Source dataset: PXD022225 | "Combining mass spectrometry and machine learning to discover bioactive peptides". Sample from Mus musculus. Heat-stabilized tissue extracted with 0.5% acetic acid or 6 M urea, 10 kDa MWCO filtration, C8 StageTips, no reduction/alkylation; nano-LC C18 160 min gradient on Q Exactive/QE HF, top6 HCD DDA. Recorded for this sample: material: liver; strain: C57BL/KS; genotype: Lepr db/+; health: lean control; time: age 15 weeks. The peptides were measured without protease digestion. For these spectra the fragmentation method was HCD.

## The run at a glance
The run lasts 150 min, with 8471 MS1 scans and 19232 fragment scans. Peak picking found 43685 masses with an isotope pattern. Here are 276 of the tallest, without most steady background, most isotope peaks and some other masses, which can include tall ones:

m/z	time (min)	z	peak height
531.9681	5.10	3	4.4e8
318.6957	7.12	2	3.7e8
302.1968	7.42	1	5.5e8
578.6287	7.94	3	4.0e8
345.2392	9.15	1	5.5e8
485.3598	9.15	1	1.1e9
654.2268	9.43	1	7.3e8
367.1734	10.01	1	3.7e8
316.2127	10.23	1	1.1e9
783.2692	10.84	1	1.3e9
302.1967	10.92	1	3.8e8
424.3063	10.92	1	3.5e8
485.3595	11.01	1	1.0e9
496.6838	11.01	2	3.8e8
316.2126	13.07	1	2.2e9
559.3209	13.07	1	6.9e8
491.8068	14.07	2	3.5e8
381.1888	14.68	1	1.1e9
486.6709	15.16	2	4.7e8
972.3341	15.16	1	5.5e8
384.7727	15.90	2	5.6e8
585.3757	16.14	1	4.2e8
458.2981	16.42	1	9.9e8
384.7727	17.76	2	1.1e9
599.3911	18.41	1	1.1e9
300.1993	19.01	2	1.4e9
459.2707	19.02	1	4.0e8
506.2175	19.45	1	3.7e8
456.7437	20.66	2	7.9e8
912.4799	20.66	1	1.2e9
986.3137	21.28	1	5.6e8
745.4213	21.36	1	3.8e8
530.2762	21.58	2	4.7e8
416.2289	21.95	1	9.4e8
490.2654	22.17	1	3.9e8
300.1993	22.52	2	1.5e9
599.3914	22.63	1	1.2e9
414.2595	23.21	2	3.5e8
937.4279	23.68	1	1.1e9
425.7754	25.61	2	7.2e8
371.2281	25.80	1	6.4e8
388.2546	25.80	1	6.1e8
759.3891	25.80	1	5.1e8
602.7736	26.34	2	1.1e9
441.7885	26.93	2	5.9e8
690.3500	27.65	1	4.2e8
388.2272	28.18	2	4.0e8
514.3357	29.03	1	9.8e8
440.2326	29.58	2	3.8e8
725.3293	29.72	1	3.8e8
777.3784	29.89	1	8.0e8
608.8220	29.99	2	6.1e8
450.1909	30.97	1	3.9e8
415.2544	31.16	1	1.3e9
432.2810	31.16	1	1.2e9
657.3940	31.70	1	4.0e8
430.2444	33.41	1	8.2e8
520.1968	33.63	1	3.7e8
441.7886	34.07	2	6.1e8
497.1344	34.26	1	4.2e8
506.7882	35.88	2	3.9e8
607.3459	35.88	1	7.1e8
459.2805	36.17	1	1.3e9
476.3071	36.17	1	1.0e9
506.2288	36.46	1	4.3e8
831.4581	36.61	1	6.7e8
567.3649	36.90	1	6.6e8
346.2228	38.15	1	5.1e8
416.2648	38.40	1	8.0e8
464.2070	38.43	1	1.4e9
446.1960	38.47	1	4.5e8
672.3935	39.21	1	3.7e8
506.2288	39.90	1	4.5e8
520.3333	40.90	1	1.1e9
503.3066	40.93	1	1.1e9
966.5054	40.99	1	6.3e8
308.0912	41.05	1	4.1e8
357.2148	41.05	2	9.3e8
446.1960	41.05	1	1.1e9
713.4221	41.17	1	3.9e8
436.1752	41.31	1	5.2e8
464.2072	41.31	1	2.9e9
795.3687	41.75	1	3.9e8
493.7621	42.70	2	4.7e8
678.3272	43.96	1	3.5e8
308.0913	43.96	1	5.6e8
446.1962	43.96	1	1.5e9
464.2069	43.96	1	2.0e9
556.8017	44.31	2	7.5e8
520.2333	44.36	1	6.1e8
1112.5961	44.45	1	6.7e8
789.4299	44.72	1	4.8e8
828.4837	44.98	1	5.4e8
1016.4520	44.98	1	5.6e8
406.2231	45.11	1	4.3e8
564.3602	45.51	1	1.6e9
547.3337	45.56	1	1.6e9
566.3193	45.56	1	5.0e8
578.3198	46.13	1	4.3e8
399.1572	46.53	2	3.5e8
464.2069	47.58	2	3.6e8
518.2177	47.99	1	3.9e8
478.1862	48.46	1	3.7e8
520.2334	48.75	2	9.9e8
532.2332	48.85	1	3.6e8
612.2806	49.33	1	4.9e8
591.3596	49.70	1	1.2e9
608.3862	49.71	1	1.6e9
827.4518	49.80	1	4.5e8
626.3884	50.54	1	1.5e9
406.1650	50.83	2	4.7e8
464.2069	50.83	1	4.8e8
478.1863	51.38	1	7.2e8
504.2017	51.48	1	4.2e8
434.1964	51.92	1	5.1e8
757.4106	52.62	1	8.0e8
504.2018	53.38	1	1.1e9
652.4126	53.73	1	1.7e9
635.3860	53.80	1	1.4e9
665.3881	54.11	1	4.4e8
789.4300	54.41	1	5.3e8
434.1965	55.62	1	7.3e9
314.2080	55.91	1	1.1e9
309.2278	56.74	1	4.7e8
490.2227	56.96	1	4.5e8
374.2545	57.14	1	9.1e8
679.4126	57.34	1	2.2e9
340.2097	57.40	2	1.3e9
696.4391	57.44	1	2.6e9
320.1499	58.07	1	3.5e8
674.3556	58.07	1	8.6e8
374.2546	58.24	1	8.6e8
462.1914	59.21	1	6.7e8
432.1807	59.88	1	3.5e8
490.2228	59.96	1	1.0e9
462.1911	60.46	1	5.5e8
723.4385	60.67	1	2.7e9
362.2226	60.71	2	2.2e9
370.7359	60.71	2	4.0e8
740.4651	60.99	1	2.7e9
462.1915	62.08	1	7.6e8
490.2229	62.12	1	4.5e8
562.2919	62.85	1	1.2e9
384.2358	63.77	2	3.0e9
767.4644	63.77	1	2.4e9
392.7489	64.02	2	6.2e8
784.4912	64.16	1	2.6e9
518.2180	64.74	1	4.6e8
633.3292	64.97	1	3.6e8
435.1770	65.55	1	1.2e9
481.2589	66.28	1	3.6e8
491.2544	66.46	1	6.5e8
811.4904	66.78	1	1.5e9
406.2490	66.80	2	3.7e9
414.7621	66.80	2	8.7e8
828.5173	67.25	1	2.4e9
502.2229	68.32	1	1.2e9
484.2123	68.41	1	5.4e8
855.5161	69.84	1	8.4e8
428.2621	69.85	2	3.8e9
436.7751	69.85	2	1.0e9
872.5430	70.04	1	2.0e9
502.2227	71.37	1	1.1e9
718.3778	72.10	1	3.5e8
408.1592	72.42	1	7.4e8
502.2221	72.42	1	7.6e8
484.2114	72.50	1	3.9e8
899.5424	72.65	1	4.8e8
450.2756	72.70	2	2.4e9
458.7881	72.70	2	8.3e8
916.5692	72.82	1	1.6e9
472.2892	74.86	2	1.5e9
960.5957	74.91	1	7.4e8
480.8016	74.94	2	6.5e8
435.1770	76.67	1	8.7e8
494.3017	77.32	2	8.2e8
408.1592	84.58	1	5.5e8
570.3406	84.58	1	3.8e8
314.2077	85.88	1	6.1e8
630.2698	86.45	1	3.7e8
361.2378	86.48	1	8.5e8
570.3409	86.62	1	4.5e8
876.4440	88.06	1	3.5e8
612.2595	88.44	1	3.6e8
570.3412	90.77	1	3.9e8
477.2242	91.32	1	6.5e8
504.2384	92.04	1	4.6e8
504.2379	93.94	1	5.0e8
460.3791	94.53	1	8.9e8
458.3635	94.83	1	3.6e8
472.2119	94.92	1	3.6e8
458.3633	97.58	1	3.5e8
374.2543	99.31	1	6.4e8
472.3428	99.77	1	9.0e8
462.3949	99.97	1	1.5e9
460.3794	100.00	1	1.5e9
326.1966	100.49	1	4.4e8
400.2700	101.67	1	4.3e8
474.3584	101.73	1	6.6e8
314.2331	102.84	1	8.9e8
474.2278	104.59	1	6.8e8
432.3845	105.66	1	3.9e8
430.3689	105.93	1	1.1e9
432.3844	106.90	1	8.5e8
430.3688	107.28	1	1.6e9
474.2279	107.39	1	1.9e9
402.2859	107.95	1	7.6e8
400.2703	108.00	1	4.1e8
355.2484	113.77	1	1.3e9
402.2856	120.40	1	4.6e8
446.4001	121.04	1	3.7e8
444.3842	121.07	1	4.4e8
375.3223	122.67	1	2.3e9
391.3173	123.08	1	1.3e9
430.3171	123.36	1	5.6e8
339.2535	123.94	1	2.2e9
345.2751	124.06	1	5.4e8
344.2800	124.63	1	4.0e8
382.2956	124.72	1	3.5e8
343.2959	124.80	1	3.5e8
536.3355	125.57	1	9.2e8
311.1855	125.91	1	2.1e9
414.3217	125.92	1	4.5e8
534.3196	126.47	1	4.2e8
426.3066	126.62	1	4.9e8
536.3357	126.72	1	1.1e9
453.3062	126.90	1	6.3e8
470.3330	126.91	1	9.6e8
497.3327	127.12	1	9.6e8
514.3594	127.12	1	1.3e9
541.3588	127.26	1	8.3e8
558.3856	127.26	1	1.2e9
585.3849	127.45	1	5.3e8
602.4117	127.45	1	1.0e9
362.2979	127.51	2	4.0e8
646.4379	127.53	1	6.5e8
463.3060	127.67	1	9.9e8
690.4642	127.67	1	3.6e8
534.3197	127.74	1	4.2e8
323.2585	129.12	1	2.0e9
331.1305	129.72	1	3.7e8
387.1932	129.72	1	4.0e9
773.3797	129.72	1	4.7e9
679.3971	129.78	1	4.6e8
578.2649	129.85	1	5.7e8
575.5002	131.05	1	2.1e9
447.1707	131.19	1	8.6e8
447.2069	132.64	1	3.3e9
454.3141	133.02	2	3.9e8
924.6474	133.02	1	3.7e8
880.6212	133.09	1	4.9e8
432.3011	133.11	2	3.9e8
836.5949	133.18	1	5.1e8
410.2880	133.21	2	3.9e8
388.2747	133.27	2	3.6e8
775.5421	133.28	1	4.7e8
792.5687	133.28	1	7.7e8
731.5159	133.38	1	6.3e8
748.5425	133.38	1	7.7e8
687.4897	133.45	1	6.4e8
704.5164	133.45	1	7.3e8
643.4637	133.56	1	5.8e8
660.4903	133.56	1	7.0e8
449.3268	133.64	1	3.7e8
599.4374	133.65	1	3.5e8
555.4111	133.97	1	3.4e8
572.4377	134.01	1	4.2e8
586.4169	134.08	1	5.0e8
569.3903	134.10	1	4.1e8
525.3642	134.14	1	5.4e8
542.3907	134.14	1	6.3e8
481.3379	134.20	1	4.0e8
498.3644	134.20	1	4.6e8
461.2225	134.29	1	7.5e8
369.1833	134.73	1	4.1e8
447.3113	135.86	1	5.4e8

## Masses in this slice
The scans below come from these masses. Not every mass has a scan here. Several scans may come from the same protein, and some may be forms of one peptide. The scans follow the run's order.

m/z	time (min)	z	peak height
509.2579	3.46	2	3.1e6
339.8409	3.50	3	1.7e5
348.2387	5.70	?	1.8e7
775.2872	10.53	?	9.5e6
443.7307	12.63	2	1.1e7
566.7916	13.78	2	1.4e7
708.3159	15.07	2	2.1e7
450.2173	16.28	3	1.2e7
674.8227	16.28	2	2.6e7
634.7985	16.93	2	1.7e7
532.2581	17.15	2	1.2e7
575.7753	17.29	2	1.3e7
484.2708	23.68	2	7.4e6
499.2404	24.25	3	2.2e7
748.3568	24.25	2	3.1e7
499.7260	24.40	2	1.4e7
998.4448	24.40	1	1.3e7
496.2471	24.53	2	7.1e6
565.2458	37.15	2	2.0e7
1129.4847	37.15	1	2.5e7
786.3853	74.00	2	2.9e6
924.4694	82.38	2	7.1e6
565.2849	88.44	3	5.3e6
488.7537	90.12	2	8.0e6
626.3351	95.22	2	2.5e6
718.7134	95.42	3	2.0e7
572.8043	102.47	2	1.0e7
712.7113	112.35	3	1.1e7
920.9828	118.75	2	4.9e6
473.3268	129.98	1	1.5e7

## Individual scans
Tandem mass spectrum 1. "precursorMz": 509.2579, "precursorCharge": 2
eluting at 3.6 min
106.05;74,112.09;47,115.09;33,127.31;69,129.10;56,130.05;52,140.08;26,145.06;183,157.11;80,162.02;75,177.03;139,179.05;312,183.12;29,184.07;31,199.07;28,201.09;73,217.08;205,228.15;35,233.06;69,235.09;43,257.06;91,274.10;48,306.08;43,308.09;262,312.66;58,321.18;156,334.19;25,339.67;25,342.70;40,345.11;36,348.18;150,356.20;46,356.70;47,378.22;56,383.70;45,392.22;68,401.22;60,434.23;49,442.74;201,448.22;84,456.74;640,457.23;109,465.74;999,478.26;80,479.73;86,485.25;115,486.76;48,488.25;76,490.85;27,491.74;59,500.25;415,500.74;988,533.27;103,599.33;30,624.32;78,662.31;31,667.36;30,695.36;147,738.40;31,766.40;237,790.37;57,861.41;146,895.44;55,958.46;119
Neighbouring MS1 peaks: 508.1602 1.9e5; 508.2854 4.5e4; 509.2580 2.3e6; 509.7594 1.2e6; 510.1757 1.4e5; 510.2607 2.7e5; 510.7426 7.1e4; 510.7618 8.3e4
Labelled peaks:
| m/z | ion |
|---|---|
| 106.05 | y1 +S |
| 235.09 | y2 +E |
| 533.27 | y5 +RAA |
| 662.31 | y6 +E |
| 790.37 | y7 +Q |
| 861.41 | y8 +A |
| 228.15 | b2 +RA |
| 356.20 | b3 +Q |
| 485.25 | b4 +E |
| 321.18 | b5^2 +R |
| 356.70 | b6^2 +A |
| 392.22 | b7^2 +A |
| 456.74 | b8^2 +E |
| 217.08 | y2-18 |
| 624.32 | b5-17 |
| 312.66 | b5-17^2 |
| 695.36 | b6-17 |
| 348.18 | b6-17^2 |
| 766.40 | b7-17 |
| 383.70 | b7-17^2 |
| 895.44 | b8-17 |
| 448.22 | b8-17^2 |
| 500.25 | p-18^2 |
| 500.74 | p-17^2 |
| 201.09 | int. AE |
| 112.09 | imm R-17 |
Match: RAQERAAES (secure, 99%)

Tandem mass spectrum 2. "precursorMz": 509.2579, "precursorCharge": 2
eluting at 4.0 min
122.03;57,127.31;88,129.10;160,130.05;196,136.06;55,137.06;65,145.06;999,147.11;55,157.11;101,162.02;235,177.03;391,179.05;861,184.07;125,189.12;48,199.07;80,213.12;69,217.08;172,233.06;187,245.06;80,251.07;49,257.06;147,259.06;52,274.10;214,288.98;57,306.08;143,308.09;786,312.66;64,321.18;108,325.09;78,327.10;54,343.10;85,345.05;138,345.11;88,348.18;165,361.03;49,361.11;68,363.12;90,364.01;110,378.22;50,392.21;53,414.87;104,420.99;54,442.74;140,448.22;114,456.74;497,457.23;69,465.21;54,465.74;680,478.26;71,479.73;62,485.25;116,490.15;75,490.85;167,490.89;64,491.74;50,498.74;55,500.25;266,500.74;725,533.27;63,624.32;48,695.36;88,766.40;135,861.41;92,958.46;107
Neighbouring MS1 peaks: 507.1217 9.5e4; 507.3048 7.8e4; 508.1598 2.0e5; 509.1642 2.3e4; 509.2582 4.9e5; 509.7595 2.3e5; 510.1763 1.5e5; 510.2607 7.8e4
The same precursor as scan 1 and at about the same time. The peaks in common include scan 1's b4, b5^2, b7^2, b8^2, y5 and y8.
Labelled peaks:
| m/z | ion |
|---|---|
| 533.27 | y5 |
| 861.41 | y8 +AQE |
| 485.25 | b4 |
| 321.18 | b5^2 +R |
| 392.21 | b7^2 +AA |
| 456.74 | b8^2 +E |
| 217.08 | y2-18 |
| 624.32 | b5-17 |
| 312.66 | b5-17^2 |
| 695.36 | b6-17 |
| 348.18 | b6-17^2 |
| 766.40 | b7-17 |
| 448.22 | b8-17^2 |
| 500.25 | p-18^2 |
| 500.74 | p-17^2 |
Match: RAQERAAES (secure, 99%)

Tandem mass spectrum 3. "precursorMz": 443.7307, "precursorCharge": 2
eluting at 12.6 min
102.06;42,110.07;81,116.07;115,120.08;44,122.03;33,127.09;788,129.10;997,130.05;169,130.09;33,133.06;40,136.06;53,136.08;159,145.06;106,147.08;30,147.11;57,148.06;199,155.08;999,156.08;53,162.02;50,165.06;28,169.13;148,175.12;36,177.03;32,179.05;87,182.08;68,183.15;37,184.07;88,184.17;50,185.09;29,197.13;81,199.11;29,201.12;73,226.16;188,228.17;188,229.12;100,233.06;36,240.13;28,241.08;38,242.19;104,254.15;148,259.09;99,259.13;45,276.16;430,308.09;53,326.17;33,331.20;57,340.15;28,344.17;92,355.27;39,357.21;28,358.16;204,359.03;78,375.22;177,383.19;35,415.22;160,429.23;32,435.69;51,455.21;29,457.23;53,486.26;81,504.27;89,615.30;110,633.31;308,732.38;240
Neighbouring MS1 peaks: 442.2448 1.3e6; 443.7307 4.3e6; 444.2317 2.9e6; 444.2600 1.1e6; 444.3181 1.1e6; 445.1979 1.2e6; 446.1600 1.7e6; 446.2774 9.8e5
Labelled peaks:
| m/z | ion |
|---|---|
| 148.06 | y1 +E |
| 276.16 | y2 +K |
| 375.22 | y3 +V |
| 504.27 | y4 +E |
| 633.31 | y5 +E |
| 732.38 | y6 +V |
| 415.22 | y7^2 +P |
| 155.08 | b2 +GP |
| 254.15 | b3 +V |
| 383.19 | b4 +E |
| 130.05 | y1-18 |
| 259.13 | y2-17 |
| 357.21 | y3-18 |
| 486.26 | y4-18 |
| 615.30 | y5-18 |
| 127.09 | a2 |
| 226.16 | a3 |
| 169.13 | int. PV-28 |
| 197.13 | int. PV |
| 201.12 | int. VE-28 |
| 228.17 | int. VK |
| 229.12 | int. VE |
| 241.08 | int. EE-18 |
| 259.09 | int. EE |
| 326.17 | int. PVE |
| 340.15 | int. VEE-18 |
| 358.16 | int. VEE |
| 455.21 | int. PVEE |
| 457.23 | int. VEEV |
| 102.06 | imm E |
Match: GPVEEVKE (secure, 99%)

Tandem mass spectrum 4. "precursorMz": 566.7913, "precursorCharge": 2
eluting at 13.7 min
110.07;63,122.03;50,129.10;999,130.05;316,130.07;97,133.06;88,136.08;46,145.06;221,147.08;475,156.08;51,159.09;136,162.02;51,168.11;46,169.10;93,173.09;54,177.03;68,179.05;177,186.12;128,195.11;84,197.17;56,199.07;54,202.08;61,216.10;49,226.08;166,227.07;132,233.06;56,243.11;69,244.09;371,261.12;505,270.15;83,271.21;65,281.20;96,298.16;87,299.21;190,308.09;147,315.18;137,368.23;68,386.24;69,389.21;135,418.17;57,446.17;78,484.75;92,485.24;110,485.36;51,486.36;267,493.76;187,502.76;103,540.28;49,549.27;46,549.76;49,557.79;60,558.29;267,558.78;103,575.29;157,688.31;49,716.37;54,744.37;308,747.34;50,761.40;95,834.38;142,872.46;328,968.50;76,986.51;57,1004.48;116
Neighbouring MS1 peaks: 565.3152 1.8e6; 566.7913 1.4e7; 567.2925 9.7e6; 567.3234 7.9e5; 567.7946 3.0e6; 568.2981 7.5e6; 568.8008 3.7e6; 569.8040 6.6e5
Labelled peaks:
| m/z | ion |
|---|---|
| 147.08 | y1 +Q |
| 261.12 | y2 +N |
| 389.21 | y3 +K |
| 575.29 | y4 +W |
| 747.34 | y6 +GD |
| 834.38 | y7 +S |
| 1004.48 | y9 +GI |
| 186.12 | b2 +KG |
| 299.21 | b3 +I |
| 386.24 | b4 +S |
| 558.29 | b6 +GD |
| 744.37 | b7 +W |
| 872.46 | b8 +K |
| 986.51 | b9 +N |
| 493.76 | b9^2 |
| 130.05 | y1-17 |
| 243.11 | y2-18 |
| 244.09 | y2-17 |
| 168.11 | b2-18 |
| 169.10 | b2-17 |
| 281.20 | b3-18 |
| 368.23 | b4-18 |
| 540.28 | b6-18 |
| 968.50 | b9-18 |
| 484.75 | b9-18^2 |
| 485.24 | b9-17^2 |
| 271.21 | a3 |
| 716.37 | a7 |
| 557.79 | p-18^2 |
| 145.06 | int. SG |
| 315.18 | int. WK |
| 446.17 | int. SGDW |
| 159.09 | imm W |
Match: KGISGDWKNQ (secure, 99%)

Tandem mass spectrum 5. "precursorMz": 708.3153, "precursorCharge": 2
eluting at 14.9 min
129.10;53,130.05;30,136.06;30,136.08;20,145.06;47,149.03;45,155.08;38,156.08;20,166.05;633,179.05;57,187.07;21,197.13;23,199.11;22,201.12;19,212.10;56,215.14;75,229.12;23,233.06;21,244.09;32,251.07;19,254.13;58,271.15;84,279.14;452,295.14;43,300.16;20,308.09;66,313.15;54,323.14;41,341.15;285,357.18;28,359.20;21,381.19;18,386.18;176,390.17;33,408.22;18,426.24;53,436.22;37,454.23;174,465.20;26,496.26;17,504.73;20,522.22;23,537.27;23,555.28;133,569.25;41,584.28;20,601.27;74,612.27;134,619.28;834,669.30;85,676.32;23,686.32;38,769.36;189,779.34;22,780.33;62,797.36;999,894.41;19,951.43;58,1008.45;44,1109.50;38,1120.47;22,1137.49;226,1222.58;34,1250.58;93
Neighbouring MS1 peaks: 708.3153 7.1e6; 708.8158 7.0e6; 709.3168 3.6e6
Labelled peaks:
| m/z | ion |
|---|---|
| 166.05 | y1 +M(ox) |
| 279.14 | y2 +L |
| 465.20 | y4 +GE |
| 522.22 | y5 +G |
| 619.28 | y6 +P |
| 271.15 | b2 +NR |
| 386.18 | b3 +D |
| 612.27 | b5 +PE |
| 669.30 | b6 +G |
| 797.36 | b7 +Q |
| 894.41 | b8 +P |
| 951.43 | b9 +G |
| 1008.45 | b10 +G |
| 504.73 | b10^2 |
| 1137.49 | b11 +E |
| 569.25 | b11^2 |
| 1250.58 | b12 +L |
| 215.14 | y2-64 |
| 390.17 | y3-18 |
| 555.28 | y6-64 |
| 601.27 | y6-18 |
| 254.13 | b2-17 |
| 779.34 | b7-18 |
| 780.33 | b7-17 |
| 1120.47 | b11-17 |
| 584.28 | a5 |
| 769.36 | a7 |
| 1109.50 | a11 |
| 1222.58 | a12 |
| 676.32 | p-64^2 |
| 155.08 | int. PG |
| 187.07 | int. EG |
| 212.10 | int. PGG |
| 244.09 | int. GGE |
| 300.16 | int. GEL |
| 341.15 | int. PGGE |
| 357.18 | int. GGEL |
| 454.23 | int. PGGEL |
Match: NRDPEGQPGGELM(ox) (secure, 99%)

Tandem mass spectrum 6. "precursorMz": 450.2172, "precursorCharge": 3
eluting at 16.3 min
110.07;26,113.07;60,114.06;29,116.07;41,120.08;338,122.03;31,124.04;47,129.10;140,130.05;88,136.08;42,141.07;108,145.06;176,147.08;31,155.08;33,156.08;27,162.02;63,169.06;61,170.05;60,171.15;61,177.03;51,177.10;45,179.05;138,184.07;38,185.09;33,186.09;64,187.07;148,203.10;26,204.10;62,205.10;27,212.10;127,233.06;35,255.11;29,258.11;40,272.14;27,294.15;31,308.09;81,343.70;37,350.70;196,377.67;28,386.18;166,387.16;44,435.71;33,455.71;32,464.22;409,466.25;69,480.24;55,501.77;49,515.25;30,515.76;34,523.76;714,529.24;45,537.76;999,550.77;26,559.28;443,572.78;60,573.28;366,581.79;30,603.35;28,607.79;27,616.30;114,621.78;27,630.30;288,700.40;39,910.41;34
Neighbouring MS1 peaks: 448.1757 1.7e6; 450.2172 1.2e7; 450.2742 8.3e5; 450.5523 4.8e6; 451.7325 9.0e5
Labelled peaks:
| m/z | ion |
|---|---|
| 204.10 | y2 +NA |
| 272.14 | b2 +DR |
| 387.16 | b3 +D |
| 386.18 | b6^2 +NNR |
| 435.71 | b7^2 +V |
| 464.22 | b8^2 +G |
| 537.76 | b9^2 +F |
| 573.28 | b10^2 +A |
| 630.30 | b11^2 +N |
| 186.09 | y2-18 |
| 187.07 | y2-17 |
| 258.11 | y3-17 |
| 255.11 | b2-17 |
| 377.67 | b6-17^2 |
| 910.41 | b8-17 |
| 455.71 | b8-17^2 |
| 529.24 | b9-17^2 |
| 621.78 | b11-17^2 |
| 177.10 | int. GF-28 |
| 205.10 | int. GF |
| 120.08 | imm F |
Match: DRDNNRVGFANA (secure, 99%)

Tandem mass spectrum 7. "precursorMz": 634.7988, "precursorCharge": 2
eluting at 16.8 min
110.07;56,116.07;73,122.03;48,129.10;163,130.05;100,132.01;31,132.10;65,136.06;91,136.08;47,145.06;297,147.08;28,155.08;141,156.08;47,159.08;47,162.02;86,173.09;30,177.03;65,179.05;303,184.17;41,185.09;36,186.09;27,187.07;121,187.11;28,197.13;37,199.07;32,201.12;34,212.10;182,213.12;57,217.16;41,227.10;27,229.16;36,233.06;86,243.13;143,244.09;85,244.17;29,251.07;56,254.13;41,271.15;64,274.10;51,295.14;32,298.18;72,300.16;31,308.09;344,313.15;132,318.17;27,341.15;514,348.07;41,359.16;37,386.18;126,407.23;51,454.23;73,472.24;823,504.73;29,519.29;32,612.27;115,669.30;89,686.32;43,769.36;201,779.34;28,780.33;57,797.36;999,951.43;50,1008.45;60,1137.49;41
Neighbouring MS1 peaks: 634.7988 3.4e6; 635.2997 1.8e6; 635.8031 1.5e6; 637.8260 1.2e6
Relative to scan 5, the neutral mass is about 147.03 Da lighter. Recurring here: scan 5's b3, b5, b6, b7, b9, b10, b10^2 and b11. Moved by the same mass: that scan's y2 to 132.10 (y1 here), y4 to 318.17 (y3 here), y6 to 472.24 (y5 here).
Labelled peaks:
| m/z | ion |
|---|---|
| 132.10 | y1 +L |
| 318.17 | y3 +GE |
| 472.24 | y5 +PG |
| 271.15 | b2 +NR |
| 386.18 | b3 +D |
| 612.27 | b5 +PE |
| 669.30 | b6 +G |
| 797.36 | b7 +Q |
| 951.43 | b9 +PG |
| 1008.45 | b10 +G |
| 504.73 | b10^2 |
| 1137.49 | b11 +E |
| 243.13 | y2-18 |
| 300.16 | y3-18 |
| 454.23 | y5-18 |
| 254.13 | b2-17 |
| 779.34 | b7-18 |
| 780.33 | b7-17 |
| 769.36 | a7 |
| 155.08 | int. PG |
| 159.08 | int. EG-28 |
| 186.09 | int. GQ |
| 187.07 | int. EG |
| 212.10 | int. PGG |
| 227.10 | int. PE |
| 244.09 | int. GGE |
| 341.15 | int. PGGE |
Match: NRDPEGQPGGEL (secure, 99%)

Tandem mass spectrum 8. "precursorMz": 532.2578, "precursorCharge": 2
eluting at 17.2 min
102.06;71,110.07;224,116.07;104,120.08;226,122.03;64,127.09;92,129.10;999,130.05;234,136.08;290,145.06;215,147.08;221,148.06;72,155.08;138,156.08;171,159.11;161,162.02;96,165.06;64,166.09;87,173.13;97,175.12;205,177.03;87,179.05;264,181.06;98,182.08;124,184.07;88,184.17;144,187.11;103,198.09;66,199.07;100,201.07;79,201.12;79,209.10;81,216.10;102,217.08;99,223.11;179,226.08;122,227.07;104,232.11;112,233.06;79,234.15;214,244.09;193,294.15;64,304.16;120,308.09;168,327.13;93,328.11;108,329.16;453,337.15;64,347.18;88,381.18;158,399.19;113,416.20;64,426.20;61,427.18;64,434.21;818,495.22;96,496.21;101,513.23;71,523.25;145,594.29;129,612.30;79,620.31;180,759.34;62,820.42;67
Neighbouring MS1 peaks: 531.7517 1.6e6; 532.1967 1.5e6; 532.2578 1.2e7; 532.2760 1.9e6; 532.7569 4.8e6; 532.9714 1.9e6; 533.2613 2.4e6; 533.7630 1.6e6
Labelled peaks:
| m/z | ion |
|---|---|
| 234.15 | y2 +KS |
| 337.15 | y3 +C |
| 434.21 | y4 +P |
| 620.31 | y6 +SV |
| 820.42 | y8 +TV |
| 244.09 | b2 +QD |
| 416.20 | y4-18 |
| 226.08 | b2-18 |
| 227.07 | b2-17 |
| 327.13 | b3-18 |
| 328.11 | b3-17 |
| 426.20 | b4-18 |
| 427.18 | b4-17 |
| 513.23 | b5-18 |
| 612.30 | b6-18 |
| 216.10 | a2 |
| 523.25 | p-18^2 |
| 329.16 | int. PCK |
Match: QDTVSVPCKS (secure, 99%)

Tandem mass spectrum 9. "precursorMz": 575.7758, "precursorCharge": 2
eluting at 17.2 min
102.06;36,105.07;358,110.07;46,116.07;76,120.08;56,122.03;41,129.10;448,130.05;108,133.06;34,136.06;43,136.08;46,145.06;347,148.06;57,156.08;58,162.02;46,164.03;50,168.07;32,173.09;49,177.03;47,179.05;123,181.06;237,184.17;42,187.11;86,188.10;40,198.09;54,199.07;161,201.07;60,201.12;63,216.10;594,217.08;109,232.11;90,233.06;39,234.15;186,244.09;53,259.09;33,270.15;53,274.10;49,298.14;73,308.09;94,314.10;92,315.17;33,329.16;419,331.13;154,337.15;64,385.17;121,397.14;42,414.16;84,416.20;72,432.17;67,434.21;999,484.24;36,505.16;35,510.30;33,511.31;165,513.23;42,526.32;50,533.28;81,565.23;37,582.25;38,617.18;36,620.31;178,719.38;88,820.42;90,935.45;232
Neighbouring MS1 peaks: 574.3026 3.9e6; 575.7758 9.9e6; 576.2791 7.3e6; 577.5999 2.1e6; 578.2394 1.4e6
Compared with scan 8, this peptide measures about 87.04 Da heavier. The peaks in common include that scan's y2, y3, y4, y6 and y8. Shifted by that mass: scan 8's b2 to 331.13 (b3 here).
Labelled peaks:
| m/z | ion |
|---|---|
| 234.15 | y2 +KS |
| 337.15 | y3 +C |
| 434.21 | y4 +P |
| 533.28 | y5 +V |
| 620.31 | y6 +S |
| 719.38 | y7 +V |
| 820.42 | y8 +T |
| 935.45 | y9 +D |
| 216.10 | b2 +SQ |
| 331.13 | b3 +D |
| 432.17 | b4 +T |
| 416.20 | y4-18 |
| 198.09 | b2-18 |
| 199.07 | b2-17 |
| 314.10 | b3-17 |
| 414.16 | b4-18 |
| 513.23 | b5-18 |
| 188.10 | a2 |
| 187.11 | int. VS |
| 201.07 | int. PC |
| 201.12 | int. TV |
| 217.08 | int. DT |
| 232.11 | int. CK |
| 244.09 | int. QD |
| 329.16 | int. PCK |
Match: SQDTVSVPCKS (secure, 99%)

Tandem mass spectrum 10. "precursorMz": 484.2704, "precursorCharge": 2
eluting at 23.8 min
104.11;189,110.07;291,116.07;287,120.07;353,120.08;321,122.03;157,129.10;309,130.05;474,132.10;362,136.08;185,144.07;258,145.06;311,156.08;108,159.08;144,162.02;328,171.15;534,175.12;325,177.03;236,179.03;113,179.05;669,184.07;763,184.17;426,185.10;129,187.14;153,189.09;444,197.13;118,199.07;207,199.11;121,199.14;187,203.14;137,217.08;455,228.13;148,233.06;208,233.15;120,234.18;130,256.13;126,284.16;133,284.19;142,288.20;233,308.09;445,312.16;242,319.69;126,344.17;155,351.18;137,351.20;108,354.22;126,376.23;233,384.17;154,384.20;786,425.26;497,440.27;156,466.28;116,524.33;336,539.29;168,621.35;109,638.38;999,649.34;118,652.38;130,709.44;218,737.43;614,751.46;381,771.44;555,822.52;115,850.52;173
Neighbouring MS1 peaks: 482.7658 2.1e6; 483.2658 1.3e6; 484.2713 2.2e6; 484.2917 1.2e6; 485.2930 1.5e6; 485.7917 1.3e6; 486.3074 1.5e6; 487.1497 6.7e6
Labelled peaks:
| m/z | ion |
|---|---|
| 175.12 | y1 +R |
| 288.20 | y2 +L |
| 425.26 | y3 +H |
| 524.33 | y4 +V |
| 638.38 | y5 +N |
| 319.69 | y5^2 |
| 751.46 | y6 +I |
| 376.23 | y6^2 |
| 217.08 | b2 +DT |
| 621.35 | y5-17 |
| 199.07 | b2-18 |
| 312.16 | b3-18 |
| 189.09 | a2 |
| 351.18 | int. NVH |
| 110.07 | imm H |
Match: DTINVHLR (secure, 98%)

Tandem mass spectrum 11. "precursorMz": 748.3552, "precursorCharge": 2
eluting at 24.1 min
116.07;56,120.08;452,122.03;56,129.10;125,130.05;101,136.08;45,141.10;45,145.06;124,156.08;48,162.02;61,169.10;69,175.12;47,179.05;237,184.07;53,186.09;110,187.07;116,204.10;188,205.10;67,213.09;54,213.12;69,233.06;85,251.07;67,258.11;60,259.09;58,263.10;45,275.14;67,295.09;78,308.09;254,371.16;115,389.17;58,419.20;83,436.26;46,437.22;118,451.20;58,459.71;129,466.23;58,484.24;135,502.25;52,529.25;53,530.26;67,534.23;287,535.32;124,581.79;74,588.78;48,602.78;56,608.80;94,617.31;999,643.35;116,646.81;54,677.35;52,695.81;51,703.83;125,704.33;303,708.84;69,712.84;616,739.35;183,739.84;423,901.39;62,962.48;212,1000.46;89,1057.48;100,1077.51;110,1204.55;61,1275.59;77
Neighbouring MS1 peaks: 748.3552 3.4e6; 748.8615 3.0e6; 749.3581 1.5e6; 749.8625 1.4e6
Against scan 6, the neutral mass is about 147.07 Da heavier. Recurring here: that scan's y2. Shifted by that mass, divided by the ion's charge: scan 6's b2 to 419.20 (b3 here), b3 to 534.23 (b4 here), b6^2 to 459.71 (b7^2 here), b10^2 to 646.81 (b11^2 here), b11^2 to 703.83 (b12^2 here).
Labelled peaks:
| m/z | ion |
|---|---|
| 204.10 | y2 +NA |
| 275.14 | y3 +A |
| 962.48 | y9 |
| 1077.51 | y10 +D |
| 617.31 | y11^2 +R |
| 263.10 | b2 +FD |
| 419.20 | b3 +R |
| 534.23 | b4 +D |
| 459.71 | b7^2 +NNR |
| 646.81 | b11^2 |
| 703.83 | b12^2 +N |
| 186.09 | y2-18 |
| 187.07 | y2-17 |
| 258.11 | y3-17 |
| 608.80 | y11-17^2 |
| 901.39 | b7-17 |
| 451.20 | b7-17^2 |
| 1000.46 | b8-17 |
| 1057.48 | b9-17 |
| 529.25 | b9-17^2 |
| 1204.55 | b10-17 |
| 602.78 | b10-17^2 |
| 1275.59 | b11-17 |
| 739.35 | p-18^2 |
| 739.84 | p-17^2 |
| 205.10 | int. GF |
| 120.08 | imm F |
Match: FDRDNNRVGFANA (secure, 99%)

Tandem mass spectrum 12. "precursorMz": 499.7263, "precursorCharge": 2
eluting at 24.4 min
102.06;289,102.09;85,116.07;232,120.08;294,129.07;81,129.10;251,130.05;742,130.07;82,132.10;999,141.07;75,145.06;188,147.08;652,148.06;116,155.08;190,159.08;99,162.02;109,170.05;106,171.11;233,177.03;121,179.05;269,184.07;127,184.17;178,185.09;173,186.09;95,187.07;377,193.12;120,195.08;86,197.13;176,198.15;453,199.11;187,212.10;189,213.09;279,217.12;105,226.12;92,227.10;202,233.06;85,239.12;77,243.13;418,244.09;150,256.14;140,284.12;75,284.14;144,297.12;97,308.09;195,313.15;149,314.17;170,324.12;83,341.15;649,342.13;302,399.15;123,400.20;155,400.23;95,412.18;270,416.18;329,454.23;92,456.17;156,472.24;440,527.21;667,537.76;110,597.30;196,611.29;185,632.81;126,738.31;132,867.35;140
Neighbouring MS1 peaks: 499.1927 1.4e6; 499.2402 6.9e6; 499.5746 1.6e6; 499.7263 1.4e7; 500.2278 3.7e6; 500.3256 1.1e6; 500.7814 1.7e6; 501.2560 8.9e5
Relative to scan 7, the neutral mass is about 270.15 Da lighter. Shared peaks include scan 7's y1 and y5. Moved by the same mass: that scan's b5 to 342.13 (b3 here), b6 to 399.15 (b4 here), b7 to 527.21 (b5 here), b10 to 738.31 (b8 here), b11 to 867.35 (b9 here).
Labelled peaks:
| m/z | ion |
|---|---|
| 132.10 | y1 +L |
| 472.24 | y5 |
| 213.09 | b2 +DP |
| 342.13 | b3 +E |
| 399.15 | b4 +G |
| 527.21 | b5 +Q |
| 738.31 | b8 +PGG |
| 867.35 | b9 +E |
| 243.13 | y2-18 |
| 454.23 | y5-18 |
| 195.08 | b2-18 |
| 324.12 | b3-18 |
| 185.09 | a2 |
| 212.10 | int. PGG |
| 244.09 | int. GGE |
| 284.12 | int. PEG |
| 341.15 | int. PGGE |
| 412.18 | int. PEGQ |
| 102.06 | imm E |
Match: DPEGQPGGEL (probable, 95%)

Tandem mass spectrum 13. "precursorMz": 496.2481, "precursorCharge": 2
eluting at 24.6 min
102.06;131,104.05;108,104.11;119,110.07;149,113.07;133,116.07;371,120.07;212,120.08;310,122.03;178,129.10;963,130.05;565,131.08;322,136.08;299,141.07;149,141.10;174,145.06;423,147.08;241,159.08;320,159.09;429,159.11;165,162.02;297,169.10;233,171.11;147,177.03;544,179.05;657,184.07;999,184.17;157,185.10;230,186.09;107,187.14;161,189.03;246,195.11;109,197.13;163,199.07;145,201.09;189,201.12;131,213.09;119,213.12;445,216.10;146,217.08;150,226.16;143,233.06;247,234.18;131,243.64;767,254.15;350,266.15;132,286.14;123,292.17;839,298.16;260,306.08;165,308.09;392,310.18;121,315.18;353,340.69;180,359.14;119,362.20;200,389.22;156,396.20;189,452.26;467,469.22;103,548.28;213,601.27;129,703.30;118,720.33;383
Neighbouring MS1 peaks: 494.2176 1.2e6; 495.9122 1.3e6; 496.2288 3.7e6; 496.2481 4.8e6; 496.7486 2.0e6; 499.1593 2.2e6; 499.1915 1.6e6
Labelled peaks:
| m/z | ion |
|---|---|
| 120.07 | y1 +T |
| 362.20 | y3 +KN |
| 548.28 | y4 +W |
| 720.33 | y6 +GD |
| 159.08 | b2 +GT |
| 102.06 | y1-18 |
| 216.10 | y2-18 |
| 217.08 | y2-17 |
| 703.30 | y6-17 |
| 141.07 | b2-18 |
| 254.15 | b3-18 |
| 131.08 | a2 |
| 159.09 | imm W |
Match: GTIGDWKNT (secure, 99%)

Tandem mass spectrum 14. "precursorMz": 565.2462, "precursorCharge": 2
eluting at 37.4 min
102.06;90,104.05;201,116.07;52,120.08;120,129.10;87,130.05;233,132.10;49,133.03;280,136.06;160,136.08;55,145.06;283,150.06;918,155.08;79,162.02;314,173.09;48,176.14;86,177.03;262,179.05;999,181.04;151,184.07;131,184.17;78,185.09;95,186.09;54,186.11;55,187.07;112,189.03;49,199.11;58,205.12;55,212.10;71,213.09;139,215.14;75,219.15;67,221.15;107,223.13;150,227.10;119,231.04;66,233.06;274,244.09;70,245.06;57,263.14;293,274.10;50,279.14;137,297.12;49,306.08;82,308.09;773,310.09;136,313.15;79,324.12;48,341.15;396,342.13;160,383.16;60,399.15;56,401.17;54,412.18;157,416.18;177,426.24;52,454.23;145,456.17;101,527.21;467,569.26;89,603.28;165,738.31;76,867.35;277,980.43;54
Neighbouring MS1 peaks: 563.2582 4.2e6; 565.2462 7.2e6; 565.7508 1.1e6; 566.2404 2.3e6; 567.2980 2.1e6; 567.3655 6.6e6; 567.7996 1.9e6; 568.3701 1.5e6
Against scan 12, the neutral mass is about 131.04 Da heavier. Recurring here: scan 12's b2, b3, b4, b5, b8 and b9. Moved by the same mass: that scan's y1 to 263.14 (y2 here), y5 to 603.28 (y6 here).
Labelled peaks:
| m/z | ion |
|---|---|
| 150.06 | y1 +M |
| 263.14 | y2 +L |
| 603.28 | y6 |
| 213.09 | b2 +DP |
| 342.13 | b3 +E |
| 399.15 | b4 +G |
| 527.21 | b5 +Q |
| 738.31 | b8 +PGG |
| 867.35 | b9 +E |
| 980.43 | b10 +L |
| 324.12 | b3-18 |
| 185.09 | a2 |
| 212.10 | int. PGG |
| 244.09 | int. GGE |
| 341.15 | int. PGGE |
| 412.18 | int. PEGQ |
| 454.23 | int. PGGEL |
| 102.06 | imm E |
| 104.05 | imm M |
Match: DPEGQPGGELM (secure, 99%)

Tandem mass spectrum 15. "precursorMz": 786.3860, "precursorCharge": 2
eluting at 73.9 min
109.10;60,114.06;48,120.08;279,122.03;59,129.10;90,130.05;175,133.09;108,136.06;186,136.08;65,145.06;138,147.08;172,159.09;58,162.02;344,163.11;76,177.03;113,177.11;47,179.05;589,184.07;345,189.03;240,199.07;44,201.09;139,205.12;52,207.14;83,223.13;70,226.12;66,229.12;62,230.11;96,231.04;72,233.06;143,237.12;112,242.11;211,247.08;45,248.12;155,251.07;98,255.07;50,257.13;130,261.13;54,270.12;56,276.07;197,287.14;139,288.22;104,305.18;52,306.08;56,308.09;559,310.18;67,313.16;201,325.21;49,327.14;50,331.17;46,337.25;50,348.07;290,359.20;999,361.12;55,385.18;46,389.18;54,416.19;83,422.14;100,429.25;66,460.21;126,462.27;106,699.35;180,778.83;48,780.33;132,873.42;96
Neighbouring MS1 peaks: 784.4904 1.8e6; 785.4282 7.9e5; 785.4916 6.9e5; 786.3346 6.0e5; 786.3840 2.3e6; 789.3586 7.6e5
Labelled peaks:
| m/z | ion |
|---|---|
| 147.08 | y1 +Q |
| 248.12 | y2 +T |
| 699.35 | y6 |
| 114.06 | b1 +(ac)-A |
| 242.11 | b2 +Q |
| 389.18 | b3 +F |
| 873.42 | b8 |
| 130.05 | y1-17 |
| 230.11 | y2-18 |
| 120.08 | imm F |
| 159.09 | imm W |
Match: (ac)-AQFGGQKNPPWATQ (probable, 90%)

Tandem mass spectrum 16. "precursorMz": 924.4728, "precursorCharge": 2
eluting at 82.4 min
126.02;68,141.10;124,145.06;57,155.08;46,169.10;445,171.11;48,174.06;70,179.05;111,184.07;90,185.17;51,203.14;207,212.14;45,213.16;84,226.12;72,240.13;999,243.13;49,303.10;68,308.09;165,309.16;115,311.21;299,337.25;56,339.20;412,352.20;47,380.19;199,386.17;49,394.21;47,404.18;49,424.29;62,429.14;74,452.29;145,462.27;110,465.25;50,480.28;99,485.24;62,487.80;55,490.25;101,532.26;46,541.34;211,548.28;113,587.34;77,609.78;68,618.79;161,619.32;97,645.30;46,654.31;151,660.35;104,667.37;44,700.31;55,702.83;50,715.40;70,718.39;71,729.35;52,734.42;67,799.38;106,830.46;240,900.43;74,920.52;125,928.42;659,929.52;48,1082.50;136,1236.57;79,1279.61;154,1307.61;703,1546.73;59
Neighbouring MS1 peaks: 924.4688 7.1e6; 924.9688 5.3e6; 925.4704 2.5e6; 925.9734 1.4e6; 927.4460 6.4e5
Labelled peaks:
| m/z | ion |
|---|---|
| 203.14 | y2 +LA |
| 541.34 | y6 |
| 920.52 | y11 |
| 174.06 | b1 +(ac)-M |
| 303.10 | b2 +E |
| 700.31 | b6 |
| 799.38 | b7 +V |
| 928.42 | b8 +E |
| 1082.50 | b10 +PG |
| 1236.57 | b12 +PG |
| 618.79 | b12^2 |
| 1307.61 | b13 +A |
| 654.31 | b13^2 |
| 702.83 | b14^2 +P |
| 1546.73 | b16 +AA |
| 429.14 | b4-18 |
| 609.78 | b12-18^2 |
| 645.30 | b13-18^2 |
| 729.35 | b15-18^2 |
| 900.43 | a8 |
| 1279.61 | a13 |
| 226.12 | int. PGA |
| 240.13 | int. APA |
| 309.16 | int. PGPG |
| 339.20 | int. PAAV |
| 380.19 | int. PGPGA |
| 394.21 | int. PGAPA |
| 452.29 | int. PAAVL |
| 465.25 | int. PGAPAA |
Match: (ac)-MESGPRVEPGPGAPAAVLA (secure, 99%)

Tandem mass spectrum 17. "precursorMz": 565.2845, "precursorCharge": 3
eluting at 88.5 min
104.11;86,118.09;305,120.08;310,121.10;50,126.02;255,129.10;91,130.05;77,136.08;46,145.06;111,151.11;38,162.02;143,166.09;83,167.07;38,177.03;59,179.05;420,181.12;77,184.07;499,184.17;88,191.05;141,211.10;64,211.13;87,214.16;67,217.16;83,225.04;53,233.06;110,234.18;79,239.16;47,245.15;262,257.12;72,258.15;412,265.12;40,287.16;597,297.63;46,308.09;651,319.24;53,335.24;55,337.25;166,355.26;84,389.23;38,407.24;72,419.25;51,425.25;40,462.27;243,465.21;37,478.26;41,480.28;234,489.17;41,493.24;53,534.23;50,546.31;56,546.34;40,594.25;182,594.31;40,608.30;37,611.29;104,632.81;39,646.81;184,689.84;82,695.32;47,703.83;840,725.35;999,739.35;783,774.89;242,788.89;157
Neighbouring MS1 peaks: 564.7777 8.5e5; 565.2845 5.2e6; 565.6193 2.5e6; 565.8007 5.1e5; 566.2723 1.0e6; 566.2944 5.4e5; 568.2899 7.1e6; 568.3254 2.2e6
Compared with scan 11, this peptide measures about 198.14 Da heavier. Recurring here: scan 11's b4, b11^2 and b12^2.
Labelled peaks:
| m/z | ion |
|---|---|
| 118.09 | y1 +V |
| 217.16 | y2 +V |
| 534.23 | b4 |
| 611.29 | b10^2 |
| 646.81 | b11^2 +A |
| 703.83 | b12^2 +N |
| 739.35 | b13^2 +A |
| 788.89 | b14^2 +V |
| 695.32 | b12-17^2 |
| 120.08 | imm F |
Match: FDRDNNRVGFANAVV (probable, 90%)

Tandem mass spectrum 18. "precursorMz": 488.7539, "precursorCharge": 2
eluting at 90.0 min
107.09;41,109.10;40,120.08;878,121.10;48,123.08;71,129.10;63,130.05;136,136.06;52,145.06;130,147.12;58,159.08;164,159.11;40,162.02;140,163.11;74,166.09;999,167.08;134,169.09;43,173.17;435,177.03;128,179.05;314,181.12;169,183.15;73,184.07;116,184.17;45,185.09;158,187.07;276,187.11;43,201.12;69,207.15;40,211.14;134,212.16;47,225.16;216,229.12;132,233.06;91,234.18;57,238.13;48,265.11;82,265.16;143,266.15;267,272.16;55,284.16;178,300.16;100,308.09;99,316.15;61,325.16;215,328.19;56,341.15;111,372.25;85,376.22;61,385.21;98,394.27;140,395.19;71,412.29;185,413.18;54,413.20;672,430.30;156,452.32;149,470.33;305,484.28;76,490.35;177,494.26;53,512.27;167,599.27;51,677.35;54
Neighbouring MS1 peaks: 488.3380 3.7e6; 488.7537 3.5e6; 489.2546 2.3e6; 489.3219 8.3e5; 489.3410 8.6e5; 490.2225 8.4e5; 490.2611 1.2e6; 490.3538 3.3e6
Labelled peaks:
| m/z | ion |
|---|---|
| 166.09 | y1 +F |
| 677.35 | y6 |
| 229.12 | b2 +EV |
| 300.16 | b3 +A |
| 599.27 | b6 +DPS |
| 201.12 | a2 |
| 272.16 | a3 |
| 266.15 | int. PSV-18 |
| 284.16 | int. PSV |
| 120.08 | imm F |
Match: EVADPSVLF (outside chance, 25%); or DAIPSVEVF (outside chance, 15%)

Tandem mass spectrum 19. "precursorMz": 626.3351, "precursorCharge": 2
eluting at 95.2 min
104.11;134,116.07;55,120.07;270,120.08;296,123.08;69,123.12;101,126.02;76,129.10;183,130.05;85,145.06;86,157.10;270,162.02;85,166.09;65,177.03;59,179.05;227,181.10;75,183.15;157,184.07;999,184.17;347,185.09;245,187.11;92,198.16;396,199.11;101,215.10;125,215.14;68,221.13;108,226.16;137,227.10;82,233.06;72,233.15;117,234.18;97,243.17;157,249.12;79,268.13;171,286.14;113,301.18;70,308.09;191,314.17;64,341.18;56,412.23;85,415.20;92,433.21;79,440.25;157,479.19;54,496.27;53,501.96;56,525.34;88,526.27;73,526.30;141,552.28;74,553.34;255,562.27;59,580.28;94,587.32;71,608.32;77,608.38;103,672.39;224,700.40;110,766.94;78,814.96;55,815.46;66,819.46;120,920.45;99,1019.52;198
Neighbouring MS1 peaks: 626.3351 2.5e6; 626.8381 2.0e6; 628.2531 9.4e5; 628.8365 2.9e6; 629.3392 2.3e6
Labelled peaks:
| m/z | ion |
|---|---|
| 120.07 | y1 +T |
| 233.15 | y2 +L |
| 672.39 | y6 |
| 819.46 | y7 +F |
| 185.09 | b2 +SP |
| 286.14 | b3 +T |
| 433.21 | b4 +F |
| 580.28 | b5 +F |
| 920.45 | b8 +PKD |
| 1019.52 | b9 +V |
| 215.14 | y2-18 |
| 268.13 | b3-18 |
| 415.20 | b4-18 |
| 562.27 | b5-18 |
| 157.10 | a2 |
| 552.28 | a5 |
| 341.18 | int. PKD |
| 440.25 | int. PKDV |
| 553.34 | int. PKDVL |
| 120.08 | imm F |
Match: SPTFFPKDVLT (secure, 99%)

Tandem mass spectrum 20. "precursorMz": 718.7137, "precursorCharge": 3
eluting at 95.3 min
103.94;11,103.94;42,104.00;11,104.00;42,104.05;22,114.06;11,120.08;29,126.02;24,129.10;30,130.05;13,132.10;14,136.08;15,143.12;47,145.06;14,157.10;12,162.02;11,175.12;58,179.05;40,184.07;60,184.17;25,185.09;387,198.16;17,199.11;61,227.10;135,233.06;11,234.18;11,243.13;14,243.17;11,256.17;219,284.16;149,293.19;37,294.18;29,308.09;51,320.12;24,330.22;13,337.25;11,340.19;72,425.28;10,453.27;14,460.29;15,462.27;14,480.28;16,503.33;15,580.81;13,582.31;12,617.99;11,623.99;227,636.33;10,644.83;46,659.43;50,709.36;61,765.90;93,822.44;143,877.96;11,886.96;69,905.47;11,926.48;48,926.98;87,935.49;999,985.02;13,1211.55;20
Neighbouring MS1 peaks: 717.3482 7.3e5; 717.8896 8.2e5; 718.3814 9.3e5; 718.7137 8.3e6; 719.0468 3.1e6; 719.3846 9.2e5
Labelled peaks: no assignments
Match: unassigned

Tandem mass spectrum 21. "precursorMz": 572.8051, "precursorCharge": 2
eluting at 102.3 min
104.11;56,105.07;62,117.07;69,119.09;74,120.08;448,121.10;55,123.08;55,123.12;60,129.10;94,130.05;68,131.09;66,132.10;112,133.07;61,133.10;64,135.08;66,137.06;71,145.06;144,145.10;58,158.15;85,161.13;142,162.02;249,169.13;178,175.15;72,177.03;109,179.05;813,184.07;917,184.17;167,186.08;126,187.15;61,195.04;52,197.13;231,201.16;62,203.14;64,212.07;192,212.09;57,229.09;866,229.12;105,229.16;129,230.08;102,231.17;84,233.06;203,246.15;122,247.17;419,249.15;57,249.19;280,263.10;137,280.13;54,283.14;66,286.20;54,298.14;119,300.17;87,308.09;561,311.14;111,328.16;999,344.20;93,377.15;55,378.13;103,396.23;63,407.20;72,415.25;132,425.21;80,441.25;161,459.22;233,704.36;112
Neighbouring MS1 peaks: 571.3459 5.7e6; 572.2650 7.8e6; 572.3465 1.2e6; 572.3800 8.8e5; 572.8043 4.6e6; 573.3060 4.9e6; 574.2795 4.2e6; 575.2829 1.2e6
Labelled peaks:
| m/z | ion |
|---|---|
| 132.10 | y1 +L |
| 246.15 | y2 +N |
| 704.36 | y6 |
| 229.09 | b2 +NN |
| 328.16 | b3 +V |
| 441.25 | b4 +L |
| 229.12 | y2-17 |
| 212.07 | b2-17 |
| 311.14 | b3-17 |
| 300.17 | a3 |
| 344.20 | int. PVF |
| 377.15 | int. FDN |
| 459.22 | int. PVFD |
| 120.08 | imm F |
Match: NNVLPVFDNL (secure, 99%)

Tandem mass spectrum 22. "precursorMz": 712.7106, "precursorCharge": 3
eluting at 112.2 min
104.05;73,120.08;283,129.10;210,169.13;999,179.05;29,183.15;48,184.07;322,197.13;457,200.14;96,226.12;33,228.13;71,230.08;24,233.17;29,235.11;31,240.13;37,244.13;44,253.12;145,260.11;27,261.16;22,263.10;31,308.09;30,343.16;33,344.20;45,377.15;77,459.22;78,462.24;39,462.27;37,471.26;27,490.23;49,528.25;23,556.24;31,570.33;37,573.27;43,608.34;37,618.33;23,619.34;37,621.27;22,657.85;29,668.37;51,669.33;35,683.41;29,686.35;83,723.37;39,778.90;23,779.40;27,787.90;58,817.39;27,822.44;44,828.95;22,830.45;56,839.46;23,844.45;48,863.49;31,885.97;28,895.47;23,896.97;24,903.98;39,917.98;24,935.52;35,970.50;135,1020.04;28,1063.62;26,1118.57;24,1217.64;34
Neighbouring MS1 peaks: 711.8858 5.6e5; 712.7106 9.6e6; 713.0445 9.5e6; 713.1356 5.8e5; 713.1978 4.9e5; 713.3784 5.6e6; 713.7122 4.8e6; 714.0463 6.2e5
Labelled peaks:
| m/z | ion |
|---|---|
| 253.12 | y2 +FS |
| 608.34 | y5 +KNI |
| 723.37 | y6 +D |
| 822.44 | y7 +V |
| 935.52 | y8 +L |
| 1063.62 | y9 +K |
| 839.46 | y14^2 |
| 896.97 | y15^2 +D |
| 970.50 | y16^2 +F |
| 1020.04 | y17^2 +V |
| 197.13 | b2 +PV |
| 344.20 | b3 +F |
| 459.22 | b4 +D |
| 573.27 | b5 +N |
| 686.35 | b6 +L |
| 817.39 | b7 +M |
| 657.85 | b11^2 |
| 828.95 | b14^2 +VDK |
| 885.97 | b15^2 +N |
| 235.11 | y2-18 |
| 462.24 | y4-18 |
| 830.45 | y14-18^2 |
| 556.24 | b5-17 |
| 669.33 | b6-17 |
| 169.13 | a2 |
| 200.14 | int. NL-28 |
| 228.13 | int. NL |
| 230.08 | int. DN |
| 233.17 | int. IF-28 |
| 244.13 | int. DK |
| 260.11 | int. MQ |
| 261.16 | int. IF |
| 263.10 | int. FD |
| 343.16 | int. DNL |
| 377.15 | int. FDN |
| 471.26 | int. DKNI |
| 490.23 | int. FDNL |
| 104.05 | imm M |
| 120.08 | imm F |
Match: PVFDNLMQQKLVDKNIFS (secure, 99%)

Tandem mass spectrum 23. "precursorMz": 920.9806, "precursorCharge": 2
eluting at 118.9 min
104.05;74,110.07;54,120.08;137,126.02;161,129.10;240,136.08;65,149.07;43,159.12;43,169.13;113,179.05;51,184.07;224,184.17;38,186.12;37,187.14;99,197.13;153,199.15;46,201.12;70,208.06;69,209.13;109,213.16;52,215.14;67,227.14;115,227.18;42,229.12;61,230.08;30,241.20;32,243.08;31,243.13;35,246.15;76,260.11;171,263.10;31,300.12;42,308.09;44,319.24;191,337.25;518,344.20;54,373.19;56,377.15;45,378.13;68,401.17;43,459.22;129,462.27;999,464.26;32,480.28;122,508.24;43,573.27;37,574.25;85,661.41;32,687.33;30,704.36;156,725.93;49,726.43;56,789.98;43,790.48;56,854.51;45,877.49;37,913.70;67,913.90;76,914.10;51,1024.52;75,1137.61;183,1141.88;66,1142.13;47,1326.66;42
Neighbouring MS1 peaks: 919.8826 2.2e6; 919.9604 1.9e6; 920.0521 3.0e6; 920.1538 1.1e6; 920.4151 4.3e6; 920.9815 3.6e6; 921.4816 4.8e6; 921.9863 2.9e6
Against scan 21, the neutral mass is about 696.35 Da heavier. Recurring here: scan 21's y2 and y6. Moved by the same mass: that scan's b3 to 1024.52 (b9 here), b4 to 1137.61 (b10 here).
Labelled peaks:
| m/z | ion |
|---|---|
| 246.15 | y2 +NL |
| 508.24 | y4 +FD |
| 704.36 | y6 +PV |
| 1024.52 | b9 |
| 1137.61 | b10 +L |
| 229.12 | y2-17 |
| 687.33 | y6-17 |
| 110.07 | imm H |
| 120.08 | imm F |
| 136.08 | imm Y |
Match: YPHISVNNVLPVFDNL (probable, 90%)

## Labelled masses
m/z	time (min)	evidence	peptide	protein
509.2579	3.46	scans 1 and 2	RAQERAAES	Rpl5
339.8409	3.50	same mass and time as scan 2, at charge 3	RAQERAAES	Rpl5
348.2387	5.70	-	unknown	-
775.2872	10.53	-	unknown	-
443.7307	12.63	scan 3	GPVEEVKE	Ctsd
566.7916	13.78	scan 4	KGISGDWKNQ	Sult1d1
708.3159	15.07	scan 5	NRDPEGQPGGELM(ox)	Ctsd
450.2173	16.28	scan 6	DRDNNRVGFANA	Ctsd
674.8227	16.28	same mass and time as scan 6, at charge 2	DRDNNRVGFANA	Ctsd
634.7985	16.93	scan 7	NRDPEGQPGGEL	Ctsd
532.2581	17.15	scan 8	QDTVSVPCKS	Ctsd
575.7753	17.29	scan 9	SQDTVSVPCKS	Ctsd
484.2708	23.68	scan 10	DTINVHLR	Gaa
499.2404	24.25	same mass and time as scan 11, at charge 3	FDRDNNRVGFANA	Ctsd
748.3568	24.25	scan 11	FDRDNNRVGFANA	Ctsd
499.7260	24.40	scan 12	DPEGQPGGEL	Ctsd
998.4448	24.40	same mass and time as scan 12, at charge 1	DPEGQPGGEL	Ctsd
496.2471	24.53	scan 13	GTIGDWKNT	Sulfotransferase (Q9R1S5)
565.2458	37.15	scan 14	DPEGQPGGELM	Ctsd
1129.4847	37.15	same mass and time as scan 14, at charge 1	DPEGQPGGELM	Ctsd
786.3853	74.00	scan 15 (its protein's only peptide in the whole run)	(ac)-AQFGGQKNPPWATQ	Ccar1 (rests on one peptide)
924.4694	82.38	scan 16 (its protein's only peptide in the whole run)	(ac)-MESGPRVEPGPGAPAAVLA	Map7d1 (rests on one peptide)
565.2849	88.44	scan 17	FDRDNNRVGFANAVV	Ctsd
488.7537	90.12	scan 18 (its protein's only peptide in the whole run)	EVADPSVLF (only a guess)	Spout1, if the peptide is right (rests on one peptide)
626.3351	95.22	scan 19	SPTFFPKDVLT	Gaa
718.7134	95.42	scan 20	unknown	-
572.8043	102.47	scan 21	NNVLPVFDNL	Ctsd
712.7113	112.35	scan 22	PVFDNLMQQKLVDKNIFS	Ctsd
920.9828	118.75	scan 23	YPHISVNNVLPVFDNL	Ctsd
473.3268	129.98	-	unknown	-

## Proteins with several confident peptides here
- Scans 3, 5, 6, 7, 8, 9, 11, 12, 14, 17, 21, 22 and 23: 13 peptides of Cathepsin D (Ctsd, P18242). These scans cover residues 152-162, 201-228, 232-244, 301-308 and 395-409 of its 410 residues.
- Scans 10 and 19: 2 peptides of Lysosomal alpha-glucosidase (Gaa, P70699). These scans cover residues 156-166 and 813-820 of its 953 residues.